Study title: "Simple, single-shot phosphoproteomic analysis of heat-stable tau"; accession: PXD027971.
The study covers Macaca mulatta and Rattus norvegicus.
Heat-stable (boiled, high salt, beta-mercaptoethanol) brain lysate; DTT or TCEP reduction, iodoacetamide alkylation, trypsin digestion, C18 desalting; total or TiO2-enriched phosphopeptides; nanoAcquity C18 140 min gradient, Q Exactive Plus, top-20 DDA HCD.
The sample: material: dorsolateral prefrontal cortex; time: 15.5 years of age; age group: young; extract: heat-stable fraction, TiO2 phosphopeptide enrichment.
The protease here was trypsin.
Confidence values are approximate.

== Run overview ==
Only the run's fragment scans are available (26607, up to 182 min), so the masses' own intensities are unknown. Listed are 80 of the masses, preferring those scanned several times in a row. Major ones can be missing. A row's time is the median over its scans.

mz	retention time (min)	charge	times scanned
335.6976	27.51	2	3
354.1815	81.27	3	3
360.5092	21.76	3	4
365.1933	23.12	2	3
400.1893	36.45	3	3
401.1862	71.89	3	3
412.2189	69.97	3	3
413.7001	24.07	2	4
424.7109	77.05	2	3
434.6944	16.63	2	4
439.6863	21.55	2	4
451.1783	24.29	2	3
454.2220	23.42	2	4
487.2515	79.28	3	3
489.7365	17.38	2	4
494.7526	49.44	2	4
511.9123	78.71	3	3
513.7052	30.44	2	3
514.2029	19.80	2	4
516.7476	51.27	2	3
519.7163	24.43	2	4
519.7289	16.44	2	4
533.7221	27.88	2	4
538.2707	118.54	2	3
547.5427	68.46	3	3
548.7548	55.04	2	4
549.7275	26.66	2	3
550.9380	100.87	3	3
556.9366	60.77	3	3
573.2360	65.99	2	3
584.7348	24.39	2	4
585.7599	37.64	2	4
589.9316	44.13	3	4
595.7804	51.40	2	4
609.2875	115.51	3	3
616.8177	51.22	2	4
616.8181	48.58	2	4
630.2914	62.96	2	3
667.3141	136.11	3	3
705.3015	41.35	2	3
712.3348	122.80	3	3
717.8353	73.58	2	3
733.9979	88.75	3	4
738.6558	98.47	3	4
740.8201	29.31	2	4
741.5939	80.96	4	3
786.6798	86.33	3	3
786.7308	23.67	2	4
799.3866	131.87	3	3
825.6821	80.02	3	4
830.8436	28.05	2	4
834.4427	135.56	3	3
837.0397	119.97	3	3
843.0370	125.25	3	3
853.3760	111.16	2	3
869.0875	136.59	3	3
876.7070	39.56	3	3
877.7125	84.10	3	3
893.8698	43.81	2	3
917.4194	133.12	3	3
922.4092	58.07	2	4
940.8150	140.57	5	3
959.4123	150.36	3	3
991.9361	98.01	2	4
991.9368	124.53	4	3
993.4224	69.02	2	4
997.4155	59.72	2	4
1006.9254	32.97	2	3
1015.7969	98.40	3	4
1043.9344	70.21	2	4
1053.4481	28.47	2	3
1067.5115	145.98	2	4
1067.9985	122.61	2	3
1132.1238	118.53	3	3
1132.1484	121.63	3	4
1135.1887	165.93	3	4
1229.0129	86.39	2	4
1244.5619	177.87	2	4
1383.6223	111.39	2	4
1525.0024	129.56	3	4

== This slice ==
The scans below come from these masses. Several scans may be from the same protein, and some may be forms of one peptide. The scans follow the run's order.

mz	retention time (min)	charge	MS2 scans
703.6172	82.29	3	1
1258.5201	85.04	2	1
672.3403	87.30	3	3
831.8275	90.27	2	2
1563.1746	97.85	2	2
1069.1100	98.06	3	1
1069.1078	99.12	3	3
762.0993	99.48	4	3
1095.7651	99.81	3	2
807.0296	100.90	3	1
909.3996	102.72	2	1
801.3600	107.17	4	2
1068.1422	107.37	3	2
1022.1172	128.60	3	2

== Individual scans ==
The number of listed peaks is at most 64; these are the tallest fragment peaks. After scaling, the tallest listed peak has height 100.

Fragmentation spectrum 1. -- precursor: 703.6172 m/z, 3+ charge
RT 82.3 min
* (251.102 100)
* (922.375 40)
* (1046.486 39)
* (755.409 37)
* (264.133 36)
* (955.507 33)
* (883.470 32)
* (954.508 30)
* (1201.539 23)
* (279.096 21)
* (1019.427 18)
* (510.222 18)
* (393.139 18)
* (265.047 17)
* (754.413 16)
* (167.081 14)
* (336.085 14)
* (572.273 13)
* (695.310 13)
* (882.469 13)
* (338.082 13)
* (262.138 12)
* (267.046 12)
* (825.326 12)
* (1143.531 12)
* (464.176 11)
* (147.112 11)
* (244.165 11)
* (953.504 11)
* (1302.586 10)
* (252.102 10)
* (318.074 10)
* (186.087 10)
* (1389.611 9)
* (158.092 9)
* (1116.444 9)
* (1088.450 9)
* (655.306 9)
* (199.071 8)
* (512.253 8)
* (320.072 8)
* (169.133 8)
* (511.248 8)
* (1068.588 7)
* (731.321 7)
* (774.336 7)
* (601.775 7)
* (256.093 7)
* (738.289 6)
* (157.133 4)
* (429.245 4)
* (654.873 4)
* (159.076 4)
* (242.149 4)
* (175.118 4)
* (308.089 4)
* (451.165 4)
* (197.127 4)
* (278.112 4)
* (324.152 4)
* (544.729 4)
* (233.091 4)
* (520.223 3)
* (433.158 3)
Candidate: DYNASASTIS[+79.9663]PPSSMEEDK, 0.98
From: Microtubule-associated protein 1B (EGK_16567, G7MU92)
Annotated peaks:
147.11	y1
158.09	int. NA-CO
159.08	int. AS
186.09	int. NA
251.10	a2
252.10	y4-NH3++
262.14	y2
278.11	int. YN
279.10	b2
393.14	b3
464.18	b4
510.22	y9++
520.22	y4
544.73	y10-H3PO4++
695.31	y13-H3PO4++
738.29	y6
774.34	y15-H3PO4++
825.33	y7
922.38	y8
1019.43	y9
1088.45	y10-H3PO4
1201.54	y11-H3PO4
1302.59	y12-H3PO4
1389.61	y13-H3PO4

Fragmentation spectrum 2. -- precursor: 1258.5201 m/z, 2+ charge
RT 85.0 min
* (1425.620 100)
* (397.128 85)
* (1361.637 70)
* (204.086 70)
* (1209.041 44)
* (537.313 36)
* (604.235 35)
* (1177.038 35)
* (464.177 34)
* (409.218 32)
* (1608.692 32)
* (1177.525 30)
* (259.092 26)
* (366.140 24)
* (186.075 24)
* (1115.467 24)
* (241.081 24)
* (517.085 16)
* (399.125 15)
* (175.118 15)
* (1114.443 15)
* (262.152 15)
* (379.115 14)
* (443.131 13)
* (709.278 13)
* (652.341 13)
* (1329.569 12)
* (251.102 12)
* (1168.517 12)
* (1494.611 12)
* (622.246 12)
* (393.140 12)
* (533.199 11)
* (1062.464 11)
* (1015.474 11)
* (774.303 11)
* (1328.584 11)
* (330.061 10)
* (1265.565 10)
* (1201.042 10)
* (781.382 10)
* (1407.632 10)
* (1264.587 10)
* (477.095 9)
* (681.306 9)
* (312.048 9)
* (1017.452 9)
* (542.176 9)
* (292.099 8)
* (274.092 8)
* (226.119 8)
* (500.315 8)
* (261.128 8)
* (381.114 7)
Candidate: DYNASASTIS[+79.9663]PPSSM[+15.9949]EEDKFSR via the M+1 peak, 0.90 / DYNASAST[+79.9663]ISPPSSM[+15.9949]EEDKFSR via the M+1 peak, 0.10
From: Microtubule-associated protein 1B (EGK_16567, G7MU92)
Annotated peaks (best match):
175.12	y1
251.10	a2
262.15	y2
393.14	b3
409.22	y3
464.18	b4
533.20	b5-H2O
537.31	y4
604.24	b6-H2O
622.25	b6
652.34	y5
709.28	b7
781.38	y6
1209.04	precursor-H3PO4++
1264.59	y11-CH4SO
1328.58	y11
1361.64	y12-CH4SO
1425.62	y12

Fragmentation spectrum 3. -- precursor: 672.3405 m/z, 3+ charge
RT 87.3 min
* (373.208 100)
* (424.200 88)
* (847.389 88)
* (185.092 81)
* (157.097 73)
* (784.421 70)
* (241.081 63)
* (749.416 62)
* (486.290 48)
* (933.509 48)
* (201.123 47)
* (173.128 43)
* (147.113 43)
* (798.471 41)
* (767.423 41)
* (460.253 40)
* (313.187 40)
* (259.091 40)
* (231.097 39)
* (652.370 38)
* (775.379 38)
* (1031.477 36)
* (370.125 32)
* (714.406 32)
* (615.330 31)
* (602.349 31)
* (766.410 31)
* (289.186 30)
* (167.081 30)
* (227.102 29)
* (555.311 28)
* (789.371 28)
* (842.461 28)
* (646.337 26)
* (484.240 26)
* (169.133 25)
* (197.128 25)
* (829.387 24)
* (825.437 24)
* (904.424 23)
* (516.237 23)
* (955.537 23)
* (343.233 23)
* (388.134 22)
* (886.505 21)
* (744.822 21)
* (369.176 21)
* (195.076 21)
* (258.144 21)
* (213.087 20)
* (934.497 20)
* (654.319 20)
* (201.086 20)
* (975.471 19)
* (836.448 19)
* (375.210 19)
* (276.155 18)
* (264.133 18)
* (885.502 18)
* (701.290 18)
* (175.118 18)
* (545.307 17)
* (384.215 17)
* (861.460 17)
Candidate: LSPSKSPSLSPSPPS[+79.9663]PLEK, 0.99
From: Microtubule-associated protein 1B (EGK_16567, G7MU92)
Annotated peaks:
147.11	y1
173.13	a2
201.12	b2
258.14	y2-H2O
276.16	y2
313.19	int. PSK
369.18	int. SPSP
375.21	y7-H3PO4++
424.20	y7++
486.29	y4
516.24	y9++
555.31	y5-H3PO4
652.37	y6-H3PO4
701.29	int. PPS[+79.9663]PLE
749.42	y7-H3PO4
766.41	b8-H2O
784.42	b8
829.39	y7-H2O
836.45	y8-H3PO4
847.39	y7
933.51	y9-H3PO4
1031.48	y9

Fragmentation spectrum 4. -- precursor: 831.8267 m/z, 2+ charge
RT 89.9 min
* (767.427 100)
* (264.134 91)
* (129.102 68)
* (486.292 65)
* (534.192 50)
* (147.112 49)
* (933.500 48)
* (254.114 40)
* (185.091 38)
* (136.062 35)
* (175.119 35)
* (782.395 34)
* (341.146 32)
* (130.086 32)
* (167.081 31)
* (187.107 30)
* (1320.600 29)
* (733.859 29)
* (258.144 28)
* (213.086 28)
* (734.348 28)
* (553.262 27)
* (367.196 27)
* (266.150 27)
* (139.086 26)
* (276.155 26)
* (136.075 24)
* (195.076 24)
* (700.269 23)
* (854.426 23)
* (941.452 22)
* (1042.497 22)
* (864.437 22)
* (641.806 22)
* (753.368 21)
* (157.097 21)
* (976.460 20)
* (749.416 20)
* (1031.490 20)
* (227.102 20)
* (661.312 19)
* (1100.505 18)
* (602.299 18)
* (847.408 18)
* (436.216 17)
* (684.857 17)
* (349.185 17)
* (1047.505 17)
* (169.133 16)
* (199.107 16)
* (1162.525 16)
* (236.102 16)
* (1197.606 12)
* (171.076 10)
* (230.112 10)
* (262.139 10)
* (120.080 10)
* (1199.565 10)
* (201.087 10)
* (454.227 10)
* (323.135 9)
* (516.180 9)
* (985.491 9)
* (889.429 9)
Candidate: SPS[+79.9663]LS[+79.9663]PS[+79.9663]PPSPIEK, 0.35 / SPS[+79.9663]LS[+79.9663]PS[+79.9663]PPSPLEK, 0.35 / S[+79.9663]PSLS[+79.9663]PS[+79.9663]PPSPIEK, 0.20 / SPS[+79.9663]LS[+79.9663]PSPPS[+79.9663]PIEK, 0.10
From: Microtubule-associated protein 1B (EGK_16567, G7MU92)
Annotated peaks (best match):
129.10	y1-H2O
130.09	y1-NH3
147.11	y1
157.10	a2
167.08	b2-H2O
185.09	b2
254.11	b3-H3PO4
258.14	y2-H2O
276.16	y2
367.20	b4-H3PO4
486.29	y4
534.19	b5-H3PO4
749.42	y7-H2O
767.43	y7
933.50	y9-H3PO4
1031.49	y9
1100.51	y10-H3PO4

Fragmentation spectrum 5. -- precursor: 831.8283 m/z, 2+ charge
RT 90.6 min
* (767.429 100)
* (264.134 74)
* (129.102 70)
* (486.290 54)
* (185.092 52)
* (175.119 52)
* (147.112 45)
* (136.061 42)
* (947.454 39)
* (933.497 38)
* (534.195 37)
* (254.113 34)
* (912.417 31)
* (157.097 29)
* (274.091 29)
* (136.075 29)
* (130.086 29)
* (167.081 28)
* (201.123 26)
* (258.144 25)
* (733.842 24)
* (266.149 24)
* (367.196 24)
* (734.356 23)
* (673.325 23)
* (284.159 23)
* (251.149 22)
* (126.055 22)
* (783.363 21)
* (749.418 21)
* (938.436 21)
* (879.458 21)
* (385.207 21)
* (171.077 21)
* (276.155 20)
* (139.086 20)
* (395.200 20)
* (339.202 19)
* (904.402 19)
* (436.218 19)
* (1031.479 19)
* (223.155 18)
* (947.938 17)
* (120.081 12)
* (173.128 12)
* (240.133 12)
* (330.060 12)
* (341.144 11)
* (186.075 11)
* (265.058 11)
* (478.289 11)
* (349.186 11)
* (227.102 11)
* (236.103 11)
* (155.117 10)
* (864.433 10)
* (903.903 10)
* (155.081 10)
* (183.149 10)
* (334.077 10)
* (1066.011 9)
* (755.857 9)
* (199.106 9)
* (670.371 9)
Candidate: S[+79.9663]PSLS[+79.9663]PS[+79.9663]PPSPIEK, 0.45 / SPS[+79.9663]LS[+79.9663]PS[+79.9663]PPSPIEK, 0.25 / SPS[+79.9663]LS[+79.9663]PS[+79.9663]PPSPLEK, 0.25
From: Microtubule-associated protein 1B (EGK_16567, G7MU92)
Annotated peaks (best match):
129.10	y1-H2O
130.09	y1-NH3
147.11	y1
167.08	b2-H3PO4
254.11	b3-H3PO4
258.14	y2-H2O
265.06	b2
276.16	y2
334.08	b3-H2O
367.20	b4-H3PO4
486.29	y4
534.20	b5-H3PO4
670.37	y6
749.42	y7-H2O
767.43	y7
933.50	y9-H3PO4
1031.48	y9

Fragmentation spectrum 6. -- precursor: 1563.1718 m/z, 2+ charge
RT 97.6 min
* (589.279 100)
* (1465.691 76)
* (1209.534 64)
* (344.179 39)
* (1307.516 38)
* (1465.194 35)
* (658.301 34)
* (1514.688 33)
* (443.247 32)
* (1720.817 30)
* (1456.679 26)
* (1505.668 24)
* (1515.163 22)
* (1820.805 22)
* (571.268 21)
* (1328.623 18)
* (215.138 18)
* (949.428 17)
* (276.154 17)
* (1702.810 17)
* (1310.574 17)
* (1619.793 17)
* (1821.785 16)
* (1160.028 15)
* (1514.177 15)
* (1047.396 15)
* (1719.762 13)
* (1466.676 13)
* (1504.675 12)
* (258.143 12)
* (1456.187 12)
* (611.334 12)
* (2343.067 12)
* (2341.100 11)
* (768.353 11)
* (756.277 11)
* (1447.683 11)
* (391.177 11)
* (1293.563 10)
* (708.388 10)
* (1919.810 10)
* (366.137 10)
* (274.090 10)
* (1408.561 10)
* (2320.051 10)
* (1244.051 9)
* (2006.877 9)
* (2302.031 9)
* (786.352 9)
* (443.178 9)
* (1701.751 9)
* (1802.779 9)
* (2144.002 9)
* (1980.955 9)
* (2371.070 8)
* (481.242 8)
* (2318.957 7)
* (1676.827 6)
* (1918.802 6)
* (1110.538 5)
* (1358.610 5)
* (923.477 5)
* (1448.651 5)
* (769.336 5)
Candidate: TLEVVS[+79.9663]PSQSVTGSAGHTPYYQS[+79.9663]PTDEK, 0.90 / TLEVVSPS[+79.9663]QSVTGSAGHTPYYQS[+79.9663]PTDEK, 0.05
From: Microtubule-associated protein 1B (EGK_16567, G7MU92)
Annotated peaks (best match):
215.14	b2
258.14	y2-H2O
276.15	y2
344.18	b3
391.18	y3
443.18	int. PTDE
443.25	b4
571.27	y5-H2O
589.28	y5
611.33	b6-H3PO4
658.30	y6-H3PO4
708.39	b7-H3PO4
756.28	y6
786.35	y7-H3PO4
923.48	b9-H3PO4
949.43	y8-H3PO4
1047.40	y8
1160.03	y22-H3PO4++
1209.53	y10-H3PO4
1307.52	y10
1310.57	y11-H3PO4
1408.56	y11
1504.68	y13-H3PO4
1505.67	b15-H2O
1514.18	precursor-H3PO4++
1514.69	precursor-H3PO4++ isotope
1619.79	b17-H3PO4
1719.76	y16-H3PO4
1820.81	y17-H3PO4
1980.96	b20-H3PO4
2144.00	b21-H3PO4

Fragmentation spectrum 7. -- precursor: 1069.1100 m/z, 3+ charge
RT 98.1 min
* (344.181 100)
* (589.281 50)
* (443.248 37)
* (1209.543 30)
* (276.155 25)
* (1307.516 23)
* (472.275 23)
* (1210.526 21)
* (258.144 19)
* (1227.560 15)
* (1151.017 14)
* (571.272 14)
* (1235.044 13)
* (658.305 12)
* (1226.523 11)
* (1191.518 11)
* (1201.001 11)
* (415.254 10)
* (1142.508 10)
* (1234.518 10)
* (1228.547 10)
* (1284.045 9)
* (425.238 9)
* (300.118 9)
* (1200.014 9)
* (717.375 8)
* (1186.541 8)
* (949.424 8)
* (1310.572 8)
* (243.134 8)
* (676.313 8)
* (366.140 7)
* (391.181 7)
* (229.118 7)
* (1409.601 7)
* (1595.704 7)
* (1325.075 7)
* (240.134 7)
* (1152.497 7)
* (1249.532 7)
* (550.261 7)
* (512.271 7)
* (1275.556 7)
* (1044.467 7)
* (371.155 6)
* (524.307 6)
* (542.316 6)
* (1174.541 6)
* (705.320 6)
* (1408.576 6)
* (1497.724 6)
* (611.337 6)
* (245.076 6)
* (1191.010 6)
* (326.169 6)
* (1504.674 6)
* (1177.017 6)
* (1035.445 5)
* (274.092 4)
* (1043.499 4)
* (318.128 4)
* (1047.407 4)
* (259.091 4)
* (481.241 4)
Relative to scan 6, this peptide measures about 79.98 Da heavier. Recurring here: that scan's b3, b4, y2, y3, y5, y8, y10 and y11.
Candidate: TLEVVS[+79.9663]PSQS[+79.9663]VTGSAGHTPYYQS[+79.9663]PTDEK, 0.90
From: Microtubule-associated protein 1B (EGK_16567, G7MU92)
Annotated peaks:
229.12	int. EV
243.13	int. LE
245.08	int. DE
258.14	y2-H2O
276.16	y2
326.17	b3-H2O
344.18	b3
366.14	int. VVS[+79.9663]
391.18	y3
415.25	a4
425.24	b4-H2O
443.25	b4
524.31	b5-H2O
542.32	b5
571.27	y5-H2O
589.28	y5
611.34	b6-H3PO4
658.31	y6-H3PO4
949.42	y8-H3PO4
1047.41	y8
1200.01	y22-H3PO4++
1209.54	y10-H3PO4
1307.52	y10
1408.58	y11
1504.67	y13-H3PO4

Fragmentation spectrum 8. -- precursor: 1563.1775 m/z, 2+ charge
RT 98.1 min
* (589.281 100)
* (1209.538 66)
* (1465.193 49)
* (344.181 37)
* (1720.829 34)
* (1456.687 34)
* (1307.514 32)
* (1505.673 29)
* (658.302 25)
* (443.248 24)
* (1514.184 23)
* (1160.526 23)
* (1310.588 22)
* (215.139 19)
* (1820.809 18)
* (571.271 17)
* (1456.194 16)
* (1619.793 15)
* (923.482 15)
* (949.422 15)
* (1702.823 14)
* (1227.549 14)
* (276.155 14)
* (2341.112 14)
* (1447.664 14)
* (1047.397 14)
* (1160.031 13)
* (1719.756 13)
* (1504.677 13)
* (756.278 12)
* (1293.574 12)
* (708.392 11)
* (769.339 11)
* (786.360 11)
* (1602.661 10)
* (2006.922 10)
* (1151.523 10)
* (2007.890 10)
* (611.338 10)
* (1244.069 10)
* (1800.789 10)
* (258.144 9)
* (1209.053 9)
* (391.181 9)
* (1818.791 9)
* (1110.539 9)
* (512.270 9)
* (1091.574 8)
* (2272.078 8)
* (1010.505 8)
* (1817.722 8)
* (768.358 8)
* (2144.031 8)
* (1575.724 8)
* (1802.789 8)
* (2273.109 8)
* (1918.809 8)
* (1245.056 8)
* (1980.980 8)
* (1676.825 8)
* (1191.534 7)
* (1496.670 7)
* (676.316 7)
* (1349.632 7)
Same precursor as scan 6. The peaks in common include scan 6's b3, b4, y2, y3, y5, y6, y8 and y10.
Candidate: TLEVVS[+79.9663]PSQSVTGSAGHTPYYQS[+79.9663]PTDEK, 0.90 / TLEVVSPS[+79.9663]QSVTGSAGHTPYYQS[+79.9663]PTDEK, 0.05
From: Microtubule-associated protein 1B (EGK_16567, G7MU92)
Annotated peaks (best match):
215.14	b2
258.14	y2-H2O
276.16	y2
344.18	b3
391.18	y3
443.25	b4
571.27	y5-H2O
589.28	y5
611.34	b6-H3PO4
658.30	y6-H3PO4
708.39	b7-H3PO4
756.28	y6
786.36	y7-H3PO4
923.48	b9-H3PO4
949.42	y8-H3PO4
1010.51	b10-H3PO4
1047.40	y8
1160.03	y22-H3PO4++
1160.53	y22-H3PO4++ isotope
1209.54	y10-H3PO4
1307.51	y10
1310.59	y11-H3PO4
1504.68	y13-H3PO4
1505.67	b15-H2O
1514.18	precursor-H3PO4++
1619.79	b17-H3PO4
1719.76	y16-H3PO4
1817.72	y16
1820.81	y17-H3PO4
2144.03	b21-H3PO4
2272.08	b22-H3PO4

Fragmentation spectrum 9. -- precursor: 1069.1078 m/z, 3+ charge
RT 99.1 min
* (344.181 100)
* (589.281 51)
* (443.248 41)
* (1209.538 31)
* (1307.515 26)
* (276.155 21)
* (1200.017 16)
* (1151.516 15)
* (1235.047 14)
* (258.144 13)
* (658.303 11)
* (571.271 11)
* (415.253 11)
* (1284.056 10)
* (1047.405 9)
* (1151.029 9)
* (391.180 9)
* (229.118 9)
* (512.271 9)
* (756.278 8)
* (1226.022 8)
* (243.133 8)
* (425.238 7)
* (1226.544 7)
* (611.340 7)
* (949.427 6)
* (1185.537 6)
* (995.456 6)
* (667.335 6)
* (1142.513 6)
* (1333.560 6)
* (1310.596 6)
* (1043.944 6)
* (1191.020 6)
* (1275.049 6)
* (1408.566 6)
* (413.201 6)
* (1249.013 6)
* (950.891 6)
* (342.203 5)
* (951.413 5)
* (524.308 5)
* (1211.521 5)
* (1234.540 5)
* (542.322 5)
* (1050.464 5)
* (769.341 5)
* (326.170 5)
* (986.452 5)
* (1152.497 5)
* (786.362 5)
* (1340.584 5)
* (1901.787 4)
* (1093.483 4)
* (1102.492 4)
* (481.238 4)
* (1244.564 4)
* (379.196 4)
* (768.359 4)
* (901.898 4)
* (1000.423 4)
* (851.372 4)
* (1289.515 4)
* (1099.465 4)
The same precursor as scan 7. A modification may sit on another residue here, which would move the fragments between the two sites. The peaks in common include scan 7's b4, b5, y2, y3, y5, y8, y10 and y11.
Candidate: TLEVVS[+79.9663]PSQSVTGS[+79.9663]AGHTPYYQS[+79.9663]PTDEK, 0.50 / TLEVVS[+79.9663]PSQSVT[+79.9663]GSAGHTPYYQS[+79.9663]PTDEK, 0.45
From: Microtubule-associated protein 1B (EGK_16567, G7MU92)
Annotated peaks (best match):
229.12	int. EV
243.13	int. LE
258.14	y2-H2O
276.16	y2
326.17	b3-H2O
342.20	int. LEV
344.18	b3
391.18	y3
415.25	a4
425.24	b4-H2O
443.25	b4
524.31	b5-H2O
542.32	b5
571.27	y5-H2O
589.28	y5
611.34	b6-H3PO4
658.30	y6-H3PO4
756.28	y6
786.36	y7-H3PO4
949.43	y8-H3PO4
950.89	y17-H3PO4++
1000.42	y18-H3PO4++
1043.94	y19-H3PO4++
1047.41	y8
1200.02	y22-H3PO4++
1209.54	y10-H3PO4
1289.52	y10-H2O
1307.52	y10
1310.60	y11-H3PO4
1408.57	y11

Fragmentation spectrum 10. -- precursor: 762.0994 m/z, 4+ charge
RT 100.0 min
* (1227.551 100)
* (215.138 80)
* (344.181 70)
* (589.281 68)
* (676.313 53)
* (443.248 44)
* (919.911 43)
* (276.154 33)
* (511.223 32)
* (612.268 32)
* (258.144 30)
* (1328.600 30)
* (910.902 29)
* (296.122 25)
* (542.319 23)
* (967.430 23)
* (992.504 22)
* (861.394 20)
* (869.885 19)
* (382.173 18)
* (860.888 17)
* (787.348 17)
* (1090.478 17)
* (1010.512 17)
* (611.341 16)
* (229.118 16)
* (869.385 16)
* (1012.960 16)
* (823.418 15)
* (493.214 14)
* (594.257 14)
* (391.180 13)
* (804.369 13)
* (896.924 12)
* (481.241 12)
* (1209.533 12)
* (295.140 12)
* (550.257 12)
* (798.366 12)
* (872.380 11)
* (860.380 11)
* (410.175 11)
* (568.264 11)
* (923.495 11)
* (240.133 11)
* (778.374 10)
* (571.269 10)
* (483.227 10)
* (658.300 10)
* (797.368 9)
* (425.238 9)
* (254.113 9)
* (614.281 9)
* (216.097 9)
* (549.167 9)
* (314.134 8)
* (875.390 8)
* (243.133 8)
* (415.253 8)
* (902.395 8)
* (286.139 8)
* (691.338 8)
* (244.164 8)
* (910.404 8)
Against scan 6, this peptide measures about 79.96 Da lighter. Shared peaks include that scan's b2, b3, b4, y2, y3 and y5. Shifted by that mass: that scan's y6 to 676.31, y8 to 967.43, y10 to 1227.55, y11 to 1328.60.
Candidate: TLEVVS[+79.9663]PSQSVTGSAGHTPYYQSPTDEK, 0.90 / TLEVVSPS[+79.9663]QSVTGSAGHTPYYQSPTDEK, 0.05
From: Microtubule-associated protein 1B (EGK_16567, G7MU92)
Annotated peaks (best match):
215.14	b2
216.10	int. SQ
229.12	int. EV
243.13	int. LE
258.14	y2-H2O
276.15	y2
286.14	y5-H2O++
295.14	y5++
296.12	int. PTD-H2O
314.13	int. PTD
344.18	b3
391.18	y3
415.25	a4
425.24	b4-H2O
443.25	b4
542.32	b5
571.27	y5-H2O
589.28	y5
611.34	b6-H3PO4
614.28	y10++
658.30	y6-H2O
676.31	y6
787.35	y7-NH3
797.37	y14++
804.37	y7
860.38	y16-H2O++
860.89	y16-H2O++ isotope
861.39	y16-H2O++ 2nd isotope
869.39	y16++
869.89	y16++ isotope
875.39	b8-H2O
910.90	y17-H2O++
919.91	y17++
967.43	y8
1010.51	b10-H3PO4
1012.96	y19++
1090.48	b10-H2O
1209.53	y10-H2O
1227.55	y10
1328.60	y11

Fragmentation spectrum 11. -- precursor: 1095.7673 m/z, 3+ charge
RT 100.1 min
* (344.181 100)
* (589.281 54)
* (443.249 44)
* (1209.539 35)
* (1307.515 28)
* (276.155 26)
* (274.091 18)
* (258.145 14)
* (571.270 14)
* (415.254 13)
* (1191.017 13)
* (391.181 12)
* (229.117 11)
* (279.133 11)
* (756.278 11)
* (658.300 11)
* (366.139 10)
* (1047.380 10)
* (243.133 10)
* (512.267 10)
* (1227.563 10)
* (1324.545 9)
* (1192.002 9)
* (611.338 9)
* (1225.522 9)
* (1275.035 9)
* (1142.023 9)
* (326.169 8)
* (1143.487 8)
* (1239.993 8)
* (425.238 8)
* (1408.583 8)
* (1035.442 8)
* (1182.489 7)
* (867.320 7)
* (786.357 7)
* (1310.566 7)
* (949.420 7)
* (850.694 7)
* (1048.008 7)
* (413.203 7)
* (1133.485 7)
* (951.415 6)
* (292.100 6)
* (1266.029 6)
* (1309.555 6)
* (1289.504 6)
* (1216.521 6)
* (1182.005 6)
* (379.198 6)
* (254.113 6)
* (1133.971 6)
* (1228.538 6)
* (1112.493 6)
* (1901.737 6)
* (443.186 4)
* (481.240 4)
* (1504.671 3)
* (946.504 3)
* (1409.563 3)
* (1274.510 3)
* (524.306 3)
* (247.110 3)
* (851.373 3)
Candidate: TLEVVS[+79.9663]PS[+79.9663]QS[+79.9663]VTGSAGHTPYYQS[+79.9663]PTDEK, 0.30 / TLEVVS[+79.9663]PSQS[+79.9663]VTGS[+79.9663]AGHTPYYQS[+79.9663]PTDEK, 0.20 / TLEVVS[+79.9663]PS[+79.9663]QSVT[+79.9663]GSAGHTPYYQS[+79.9663]PTDEK, 0.15 / TLEVVS[+79.9663]PSQS[+79.9663]VT[+79.9663]GSAGHTPYYQS[+79.9663]PTDEK, 0.15 / something else, 0.20
From: Microtubule-associated protein 1B (EGK_16567, G7MU92), if the peptide is right
Annotated peaks (best match):
229.12	int. EV
243.13	int. LE
258.15	y2-H2O
276.16	y2
326.17	b3-H2O
344.18	b3
366.14	int. VVS[+79.9663]
391.18	y3
415.25	a4
425.24	b4-H2O
443.25	b4
524.31	b5-H2O
571.27	y5-H2O
589.28	y5
611.34	b6-H3PO4
658.30	y6-H3PO4
756.28	y6
786.36	y7-H3PO4
949.42	y8-H3PO4
1112.49	y9-H3PO4
1209.54	y10-H3PO4
1216.52	b22-H3PO4++
1239.99	y22-H3PO4++
1289.50	y10-H2O
1307.52	y10
1504.67	y13-H3PO4
1901.74	y17-NH3

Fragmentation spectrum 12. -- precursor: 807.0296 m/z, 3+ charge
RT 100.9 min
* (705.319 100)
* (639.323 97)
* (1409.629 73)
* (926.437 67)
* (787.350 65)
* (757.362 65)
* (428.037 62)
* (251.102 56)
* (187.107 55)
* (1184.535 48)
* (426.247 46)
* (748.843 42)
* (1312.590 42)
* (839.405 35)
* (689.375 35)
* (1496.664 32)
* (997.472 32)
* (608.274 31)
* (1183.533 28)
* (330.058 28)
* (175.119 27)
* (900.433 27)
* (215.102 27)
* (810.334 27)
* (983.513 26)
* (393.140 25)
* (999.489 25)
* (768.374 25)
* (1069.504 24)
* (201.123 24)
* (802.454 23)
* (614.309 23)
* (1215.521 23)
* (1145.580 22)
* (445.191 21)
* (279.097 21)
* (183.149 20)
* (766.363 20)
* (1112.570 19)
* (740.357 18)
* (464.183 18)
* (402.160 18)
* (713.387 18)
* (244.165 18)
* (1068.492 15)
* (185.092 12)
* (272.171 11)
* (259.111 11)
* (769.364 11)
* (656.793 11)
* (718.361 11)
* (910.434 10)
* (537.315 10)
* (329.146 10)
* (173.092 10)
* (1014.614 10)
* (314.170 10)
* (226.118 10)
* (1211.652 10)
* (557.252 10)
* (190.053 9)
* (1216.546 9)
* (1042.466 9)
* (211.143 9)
Against scan 1, this peptide measures about 310.24 Da heavier. Shared peaks include scan 1's b2, b3 and b4.
Candidate: DYNASASTISPPSSMEEDKFSR, 0.99
From: Microtubule-associated protein 1B (EGK_16567, G7MU92)
Annotated peaks:
175.12	y1
251.10	a2
279.10	b2
393.14	b3
464.18	b4
537.32	y4
608.27	y10++
656.79	y11++
705.32	y12++
748.84	y13++
810.33	b8
910.43	y7
926.44	y17-NH3++
1215.52	y10
1312.59	y11
1409.63	y12
1496.66	y13

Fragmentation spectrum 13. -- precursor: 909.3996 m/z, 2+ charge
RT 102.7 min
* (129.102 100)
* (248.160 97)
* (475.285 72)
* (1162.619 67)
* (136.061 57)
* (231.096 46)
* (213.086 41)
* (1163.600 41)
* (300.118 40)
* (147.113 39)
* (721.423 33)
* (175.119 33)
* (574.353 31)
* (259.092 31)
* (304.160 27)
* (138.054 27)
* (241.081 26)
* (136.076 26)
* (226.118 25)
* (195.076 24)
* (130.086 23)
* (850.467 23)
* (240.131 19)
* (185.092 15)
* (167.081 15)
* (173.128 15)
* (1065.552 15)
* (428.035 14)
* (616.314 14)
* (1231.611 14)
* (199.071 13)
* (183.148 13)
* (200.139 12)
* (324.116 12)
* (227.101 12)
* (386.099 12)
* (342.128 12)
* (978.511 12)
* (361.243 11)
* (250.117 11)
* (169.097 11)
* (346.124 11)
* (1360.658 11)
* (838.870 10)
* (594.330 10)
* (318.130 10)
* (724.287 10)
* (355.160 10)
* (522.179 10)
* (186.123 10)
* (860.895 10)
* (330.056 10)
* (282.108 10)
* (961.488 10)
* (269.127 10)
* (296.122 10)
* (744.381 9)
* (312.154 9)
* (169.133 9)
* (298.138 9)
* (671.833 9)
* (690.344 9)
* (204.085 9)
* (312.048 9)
Candidate: EETES[+79.9663]PSQEFVNITK, 0.98
From: Microtubule-associated protein 1B (EGK_16567, G7MU92)
Annotated peaks:
129.10	y1-H2O
130.09	y1-NH3
147.11	y1
167.08	int. PS-H2O
185.09	int. PS
231.10	a2
241.08	b2-H2O
248.16	y2
259.09	b2
342.13	b3-H2O
361.24	y3
475.29	y4
574.35	y5
616.31	y11-H3PO4++
721.42	y6
850.47	y7
961.49	y8-NH3
978.51	y8
1065.55	y9
1162.62	y10
1231.61	y11-H3PO4
1360.66	y12-H3PO4

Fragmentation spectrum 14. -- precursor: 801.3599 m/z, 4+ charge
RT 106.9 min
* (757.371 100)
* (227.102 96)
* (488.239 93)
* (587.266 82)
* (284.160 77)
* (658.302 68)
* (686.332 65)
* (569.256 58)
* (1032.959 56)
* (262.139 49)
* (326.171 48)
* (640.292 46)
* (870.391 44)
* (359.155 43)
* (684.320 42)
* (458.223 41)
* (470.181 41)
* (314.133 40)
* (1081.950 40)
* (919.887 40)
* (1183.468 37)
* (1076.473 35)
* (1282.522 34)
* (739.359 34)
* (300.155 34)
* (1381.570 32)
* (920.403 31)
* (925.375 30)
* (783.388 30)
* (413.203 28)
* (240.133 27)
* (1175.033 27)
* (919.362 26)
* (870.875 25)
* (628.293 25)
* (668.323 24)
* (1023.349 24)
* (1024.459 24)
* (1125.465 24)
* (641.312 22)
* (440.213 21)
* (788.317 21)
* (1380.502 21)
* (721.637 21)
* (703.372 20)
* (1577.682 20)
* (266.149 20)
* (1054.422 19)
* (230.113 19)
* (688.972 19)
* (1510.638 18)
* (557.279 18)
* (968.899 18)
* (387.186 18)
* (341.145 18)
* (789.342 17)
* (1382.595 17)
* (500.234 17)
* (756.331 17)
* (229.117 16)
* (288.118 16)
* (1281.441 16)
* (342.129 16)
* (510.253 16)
Candidate: VSAEAEVAPVSPEVTQEVVEEHC[+57.0215]AS[+79.9663]PEDK, 0.99
From: Microtubule-associated protein 1B (EGK_16567, G7MU92)
Annotated peaks:
227.10	int. PE
229.12	int. EV
230.11	int. TQ
240.13	b3-H2O
262.14	y2
266.15	int. PVS-H2O
284.16	int. PVS
288.12	int. SAE
300.16	int. AEV
314.13	int. SPE
326.17	int. PEV
341.15	int. TQE-H2O
342.13	int. PED
359.16	int. TQE
387.19	b4
413.20	int. VSPE
440.21	b5-H2O
458.22	b5
488.24	y4
510.25	int. PVSPE
569.26	b6-H2O
587.27	b6
628.29	y6-H3PO4
668.32	b7-H2O
684.32	int. PEVTQE
686.33	b7
721.64	y18+++
739.36	b8-H2O
757.37	b8
788.32	y7-H3PO4
919.36	y15++
925.38	y8-H3PO4
968.90	y16++
1023.35	y8
1032.96	y18-H3PO4++
1054.42	y9-H3PO4
1076.47	y19-H3PO4++
1081.95	y18++
1125.47	y19++
1183.47	y10-H3PO4
1281.44	y10
1282.52	y11-H3PO4
1380.50	y11
1510.64	y13-H3PO4

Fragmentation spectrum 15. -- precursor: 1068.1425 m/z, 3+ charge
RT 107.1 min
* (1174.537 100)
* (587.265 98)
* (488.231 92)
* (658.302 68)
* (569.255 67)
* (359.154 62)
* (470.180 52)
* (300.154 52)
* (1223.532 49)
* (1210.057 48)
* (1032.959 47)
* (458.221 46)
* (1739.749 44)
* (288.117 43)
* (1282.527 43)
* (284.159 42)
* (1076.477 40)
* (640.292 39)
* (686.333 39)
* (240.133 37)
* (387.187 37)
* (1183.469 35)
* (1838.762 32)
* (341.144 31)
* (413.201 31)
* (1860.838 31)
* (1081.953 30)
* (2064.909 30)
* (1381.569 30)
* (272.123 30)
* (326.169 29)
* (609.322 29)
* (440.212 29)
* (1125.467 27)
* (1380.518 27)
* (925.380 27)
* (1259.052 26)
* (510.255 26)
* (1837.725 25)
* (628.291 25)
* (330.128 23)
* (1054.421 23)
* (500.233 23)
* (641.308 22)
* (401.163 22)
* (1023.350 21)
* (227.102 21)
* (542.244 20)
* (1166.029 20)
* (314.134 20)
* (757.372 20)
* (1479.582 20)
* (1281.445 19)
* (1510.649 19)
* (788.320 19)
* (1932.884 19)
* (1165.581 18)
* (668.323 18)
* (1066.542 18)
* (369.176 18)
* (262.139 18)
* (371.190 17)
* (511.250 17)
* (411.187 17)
Same neutral mass as scan 14, at another charge and at about the same time. Recurring here: that scan's b8, y2, y4, y8, y10, y11, y18++ and y19++.
Candidate: VSAEAEVAPVSPEVTQEVVEEHC[+57.0215]AS[+79.9663]PEDK, 0.99
From: Microtubule-associated protein 1B (EGK_16567, G7MU92)
Annotated peaks:
227.10	int. PE
240.13	b3-H2O
262.14	y2
272.12	int. AEA
284.16	int. PVS
288.12	int. SAE
300.15	int. AEV
314.13	int. SPE
326.17	int. PEV
330.13	int. EAE
341.14	int. TQE-H2O
359.15	int. TQE
369.18	b4-H2O
371.19	int. AEVA
387.19	b4
401.16	int. AEAE
413.20	int. VSPE
440.21	b5-H2O
458.22	b5
488.23	y4
510.26	int. PVSPE
569.26	b6-H2O
587.27	b6
609.32	int. PVSPEV
628.29	y6-H3PO4
668.32	b7-H2O
686.33	b7
757.37	b8
788.32	y7-H3PO4
925.38	y8-H3PO4
1023.35	y8
1032.96	y18-H3PO4++
1054.42	y9-H3PO4
1076.48	y19-H3PO4++
1081.95	y18++
1125.47	y19++
1174.54	y21-H3PO4++
1183.47	y10-H3PO4
1210.06	y22-H3PO4++
1223.53	y21++
1259.05	y22++
1281.45	y10
1282.53	y11-H3PO4
1380.52	y11
1479.58	y12
1510.65	y13-H3PO4
1739.75	y15-H3PO4
1837.73	y15
2064.91	y18-H3PO4

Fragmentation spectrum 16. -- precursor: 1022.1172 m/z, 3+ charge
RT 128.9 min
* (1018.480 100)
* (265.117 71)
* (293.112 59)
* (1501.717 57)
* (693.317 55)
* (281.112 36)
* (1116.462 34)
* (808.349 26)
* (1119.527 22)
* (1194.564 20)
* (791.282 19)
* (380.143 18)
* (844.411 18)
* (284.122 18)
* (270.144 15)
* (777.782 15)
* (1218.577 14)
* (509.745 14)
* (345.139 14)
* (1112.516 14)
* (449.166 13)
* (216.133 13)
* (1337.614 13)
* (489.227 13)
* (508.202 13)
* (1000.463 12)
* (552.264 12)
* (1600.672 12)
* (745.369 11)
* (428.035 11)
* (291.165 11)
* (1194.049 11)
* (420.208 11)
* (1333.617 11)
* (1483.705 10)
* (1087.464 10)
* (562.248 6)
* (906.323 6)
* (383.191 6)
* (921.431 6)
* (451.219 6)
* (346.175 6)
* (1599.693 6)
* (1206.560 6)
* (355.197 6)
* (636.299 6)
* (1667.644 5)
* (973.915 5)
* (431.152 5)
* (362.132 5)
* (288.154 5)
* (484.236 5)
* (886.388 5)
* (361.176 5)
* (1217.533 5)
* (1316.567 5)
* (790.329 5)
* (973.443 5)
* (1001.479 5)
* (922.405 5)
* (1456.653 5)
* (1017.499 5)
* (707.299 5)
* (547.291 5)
Candidate: YESSLYSQEYSKPADVTPLN[+0.9840]GFS[+79.9663]EGSK, 0.90
From: Microtubule-associated protein 1B (EGK_16567, G7MU92)
Annotated peaks:
216.13	y2-H2O
265.12	a2
270.14	int. SSL-H2O
284.12	int. PAD
288.15	int. SSL
291.17	y3
293.11	b2
345.14	int. SQE
362.13	b3-H2O
380.14	b3
383.19	int. PADV
420.21	y4
449.17	b4-H2O
451.22	int. SSLY
484.24	int. PADVT
489.23	y5-H3PO4
508.20	int. YSQE
509.75	y10-H3PO4++
562.25	b5-H2O
636.30	y6-H3PO4
693.32	y7-H3PO4
707.30	y13-H2O++
791.28	y7
808.35	y8-H3PO4
906.32	y8
921.43	y9-H3PO4
1018.48	y10-H3PO4
1087.46	b9
1112.52	y21-H3PO4++
1116.46	y10
1119.53	y11-H3PO4
1194.05	y22-H3PO4++
1218.58	y12-H3PO4
1316.57	y12
1333.62	y13-H3PO4
1337.61	y25-H3PO4++
1501.72	y15-H3PO4
1599.69	y15

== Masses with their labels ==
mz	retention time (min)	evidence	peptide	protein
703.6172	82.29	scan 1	DYNASASTIS[+79.9663]PPSSMEEDK	Microtubule-associated protein 1B (G7MU92)
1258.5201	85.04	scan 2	DYNASASTIS[+79.9663]PPSSM[+15.9949]EEDKFSR via the M+1 peak (site uncertain)	Microtubule-associated protein 1B (G7MU92)
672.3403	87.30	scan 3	LSPSKSPSLSPSPPS[+79.9663]PLEK	Microtubule-associated protein 1B (G7MU92)
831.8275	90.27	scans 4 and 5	S[+79.9663]PSLS[+79.9663]PS[+79.9663]PPSPIEK (site uncertain)	Microtubule-associated protein 1B (G7MU92)
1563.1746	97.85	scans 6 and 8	TLEVVS[+79.9663]PSQSVTGSAGHTPYYQS[+79.9663]PTDEK (site uncertain)	Microtubule-associated protein 1B (G7MU92)
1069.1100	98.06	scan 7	TLEVVS[+79.9663]PSQS[+79.9663]VTGSAGHTPYYQS[+79.9663]PTDEK	Microtubule-associated protein 1B (G7MU92)
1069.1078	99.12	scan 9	TLEVVS[+79.9663]PSQSVTGS[+79.9663]AGHTPYYQS[+79.9663]PTDEK (site uncertain)	Microtubule-associated protein 1B (G7MU92)
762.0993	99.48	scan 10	TLEVVS[+79.9663]PSQSVTGSAGHTPYYQSPTDEK (site uncertain)	Microtubule-associated protein 1B (G7MU92)
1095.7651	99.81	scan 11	TLEVVS[+79.9663]PS[+79.9663]QS[+79.9663]VTGSAGHTPYYQS[+79.9663]PTDEK (only a guess)	Microtubule-associated protein 1B (G7MU92), if the peptide is right
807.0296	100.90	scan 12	DYNASASTISPPSSMEEDKFSR	Microtubule-associated protein 1B (G7MU92)
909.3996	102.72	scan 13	EETES[+79.9663]PSQEFVNITK	Microtubule-associated protein 1B (G7MU92)
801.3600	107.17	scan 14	VSAEAEVAPVSPEVTQEVVEEHC[+57.0215]AS[+79.9663]PEDK	Microtubule-associated protein 1B (G7MU92)
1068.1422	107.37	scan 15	VSAEAEVAPVSPEVTQEVVEEHC[+57.0215]AS[+79.9663]PEDK	Microtubule-associated protein 1B (G7MU92)
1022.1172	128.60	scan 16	YESSLYSQEYSKPADVTPLN[+0.9840]GFS[+79.9663]EGSK	Microtubule-associated protein 1B (G7MU92)

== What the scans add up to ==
- Scans 1, 2, 3, 4, 5, 6, 7, 8, 9, 10, 12, 13, 14, 15 and 16: 8 peptides of Microtubule-associated protein 1B (EGK_16567, G7MU92). These scans cover residues 1150-1191, 1199-1220, 1251-1269 and 1288-1344 of its 2468 residues. Scan 11 may belong here too.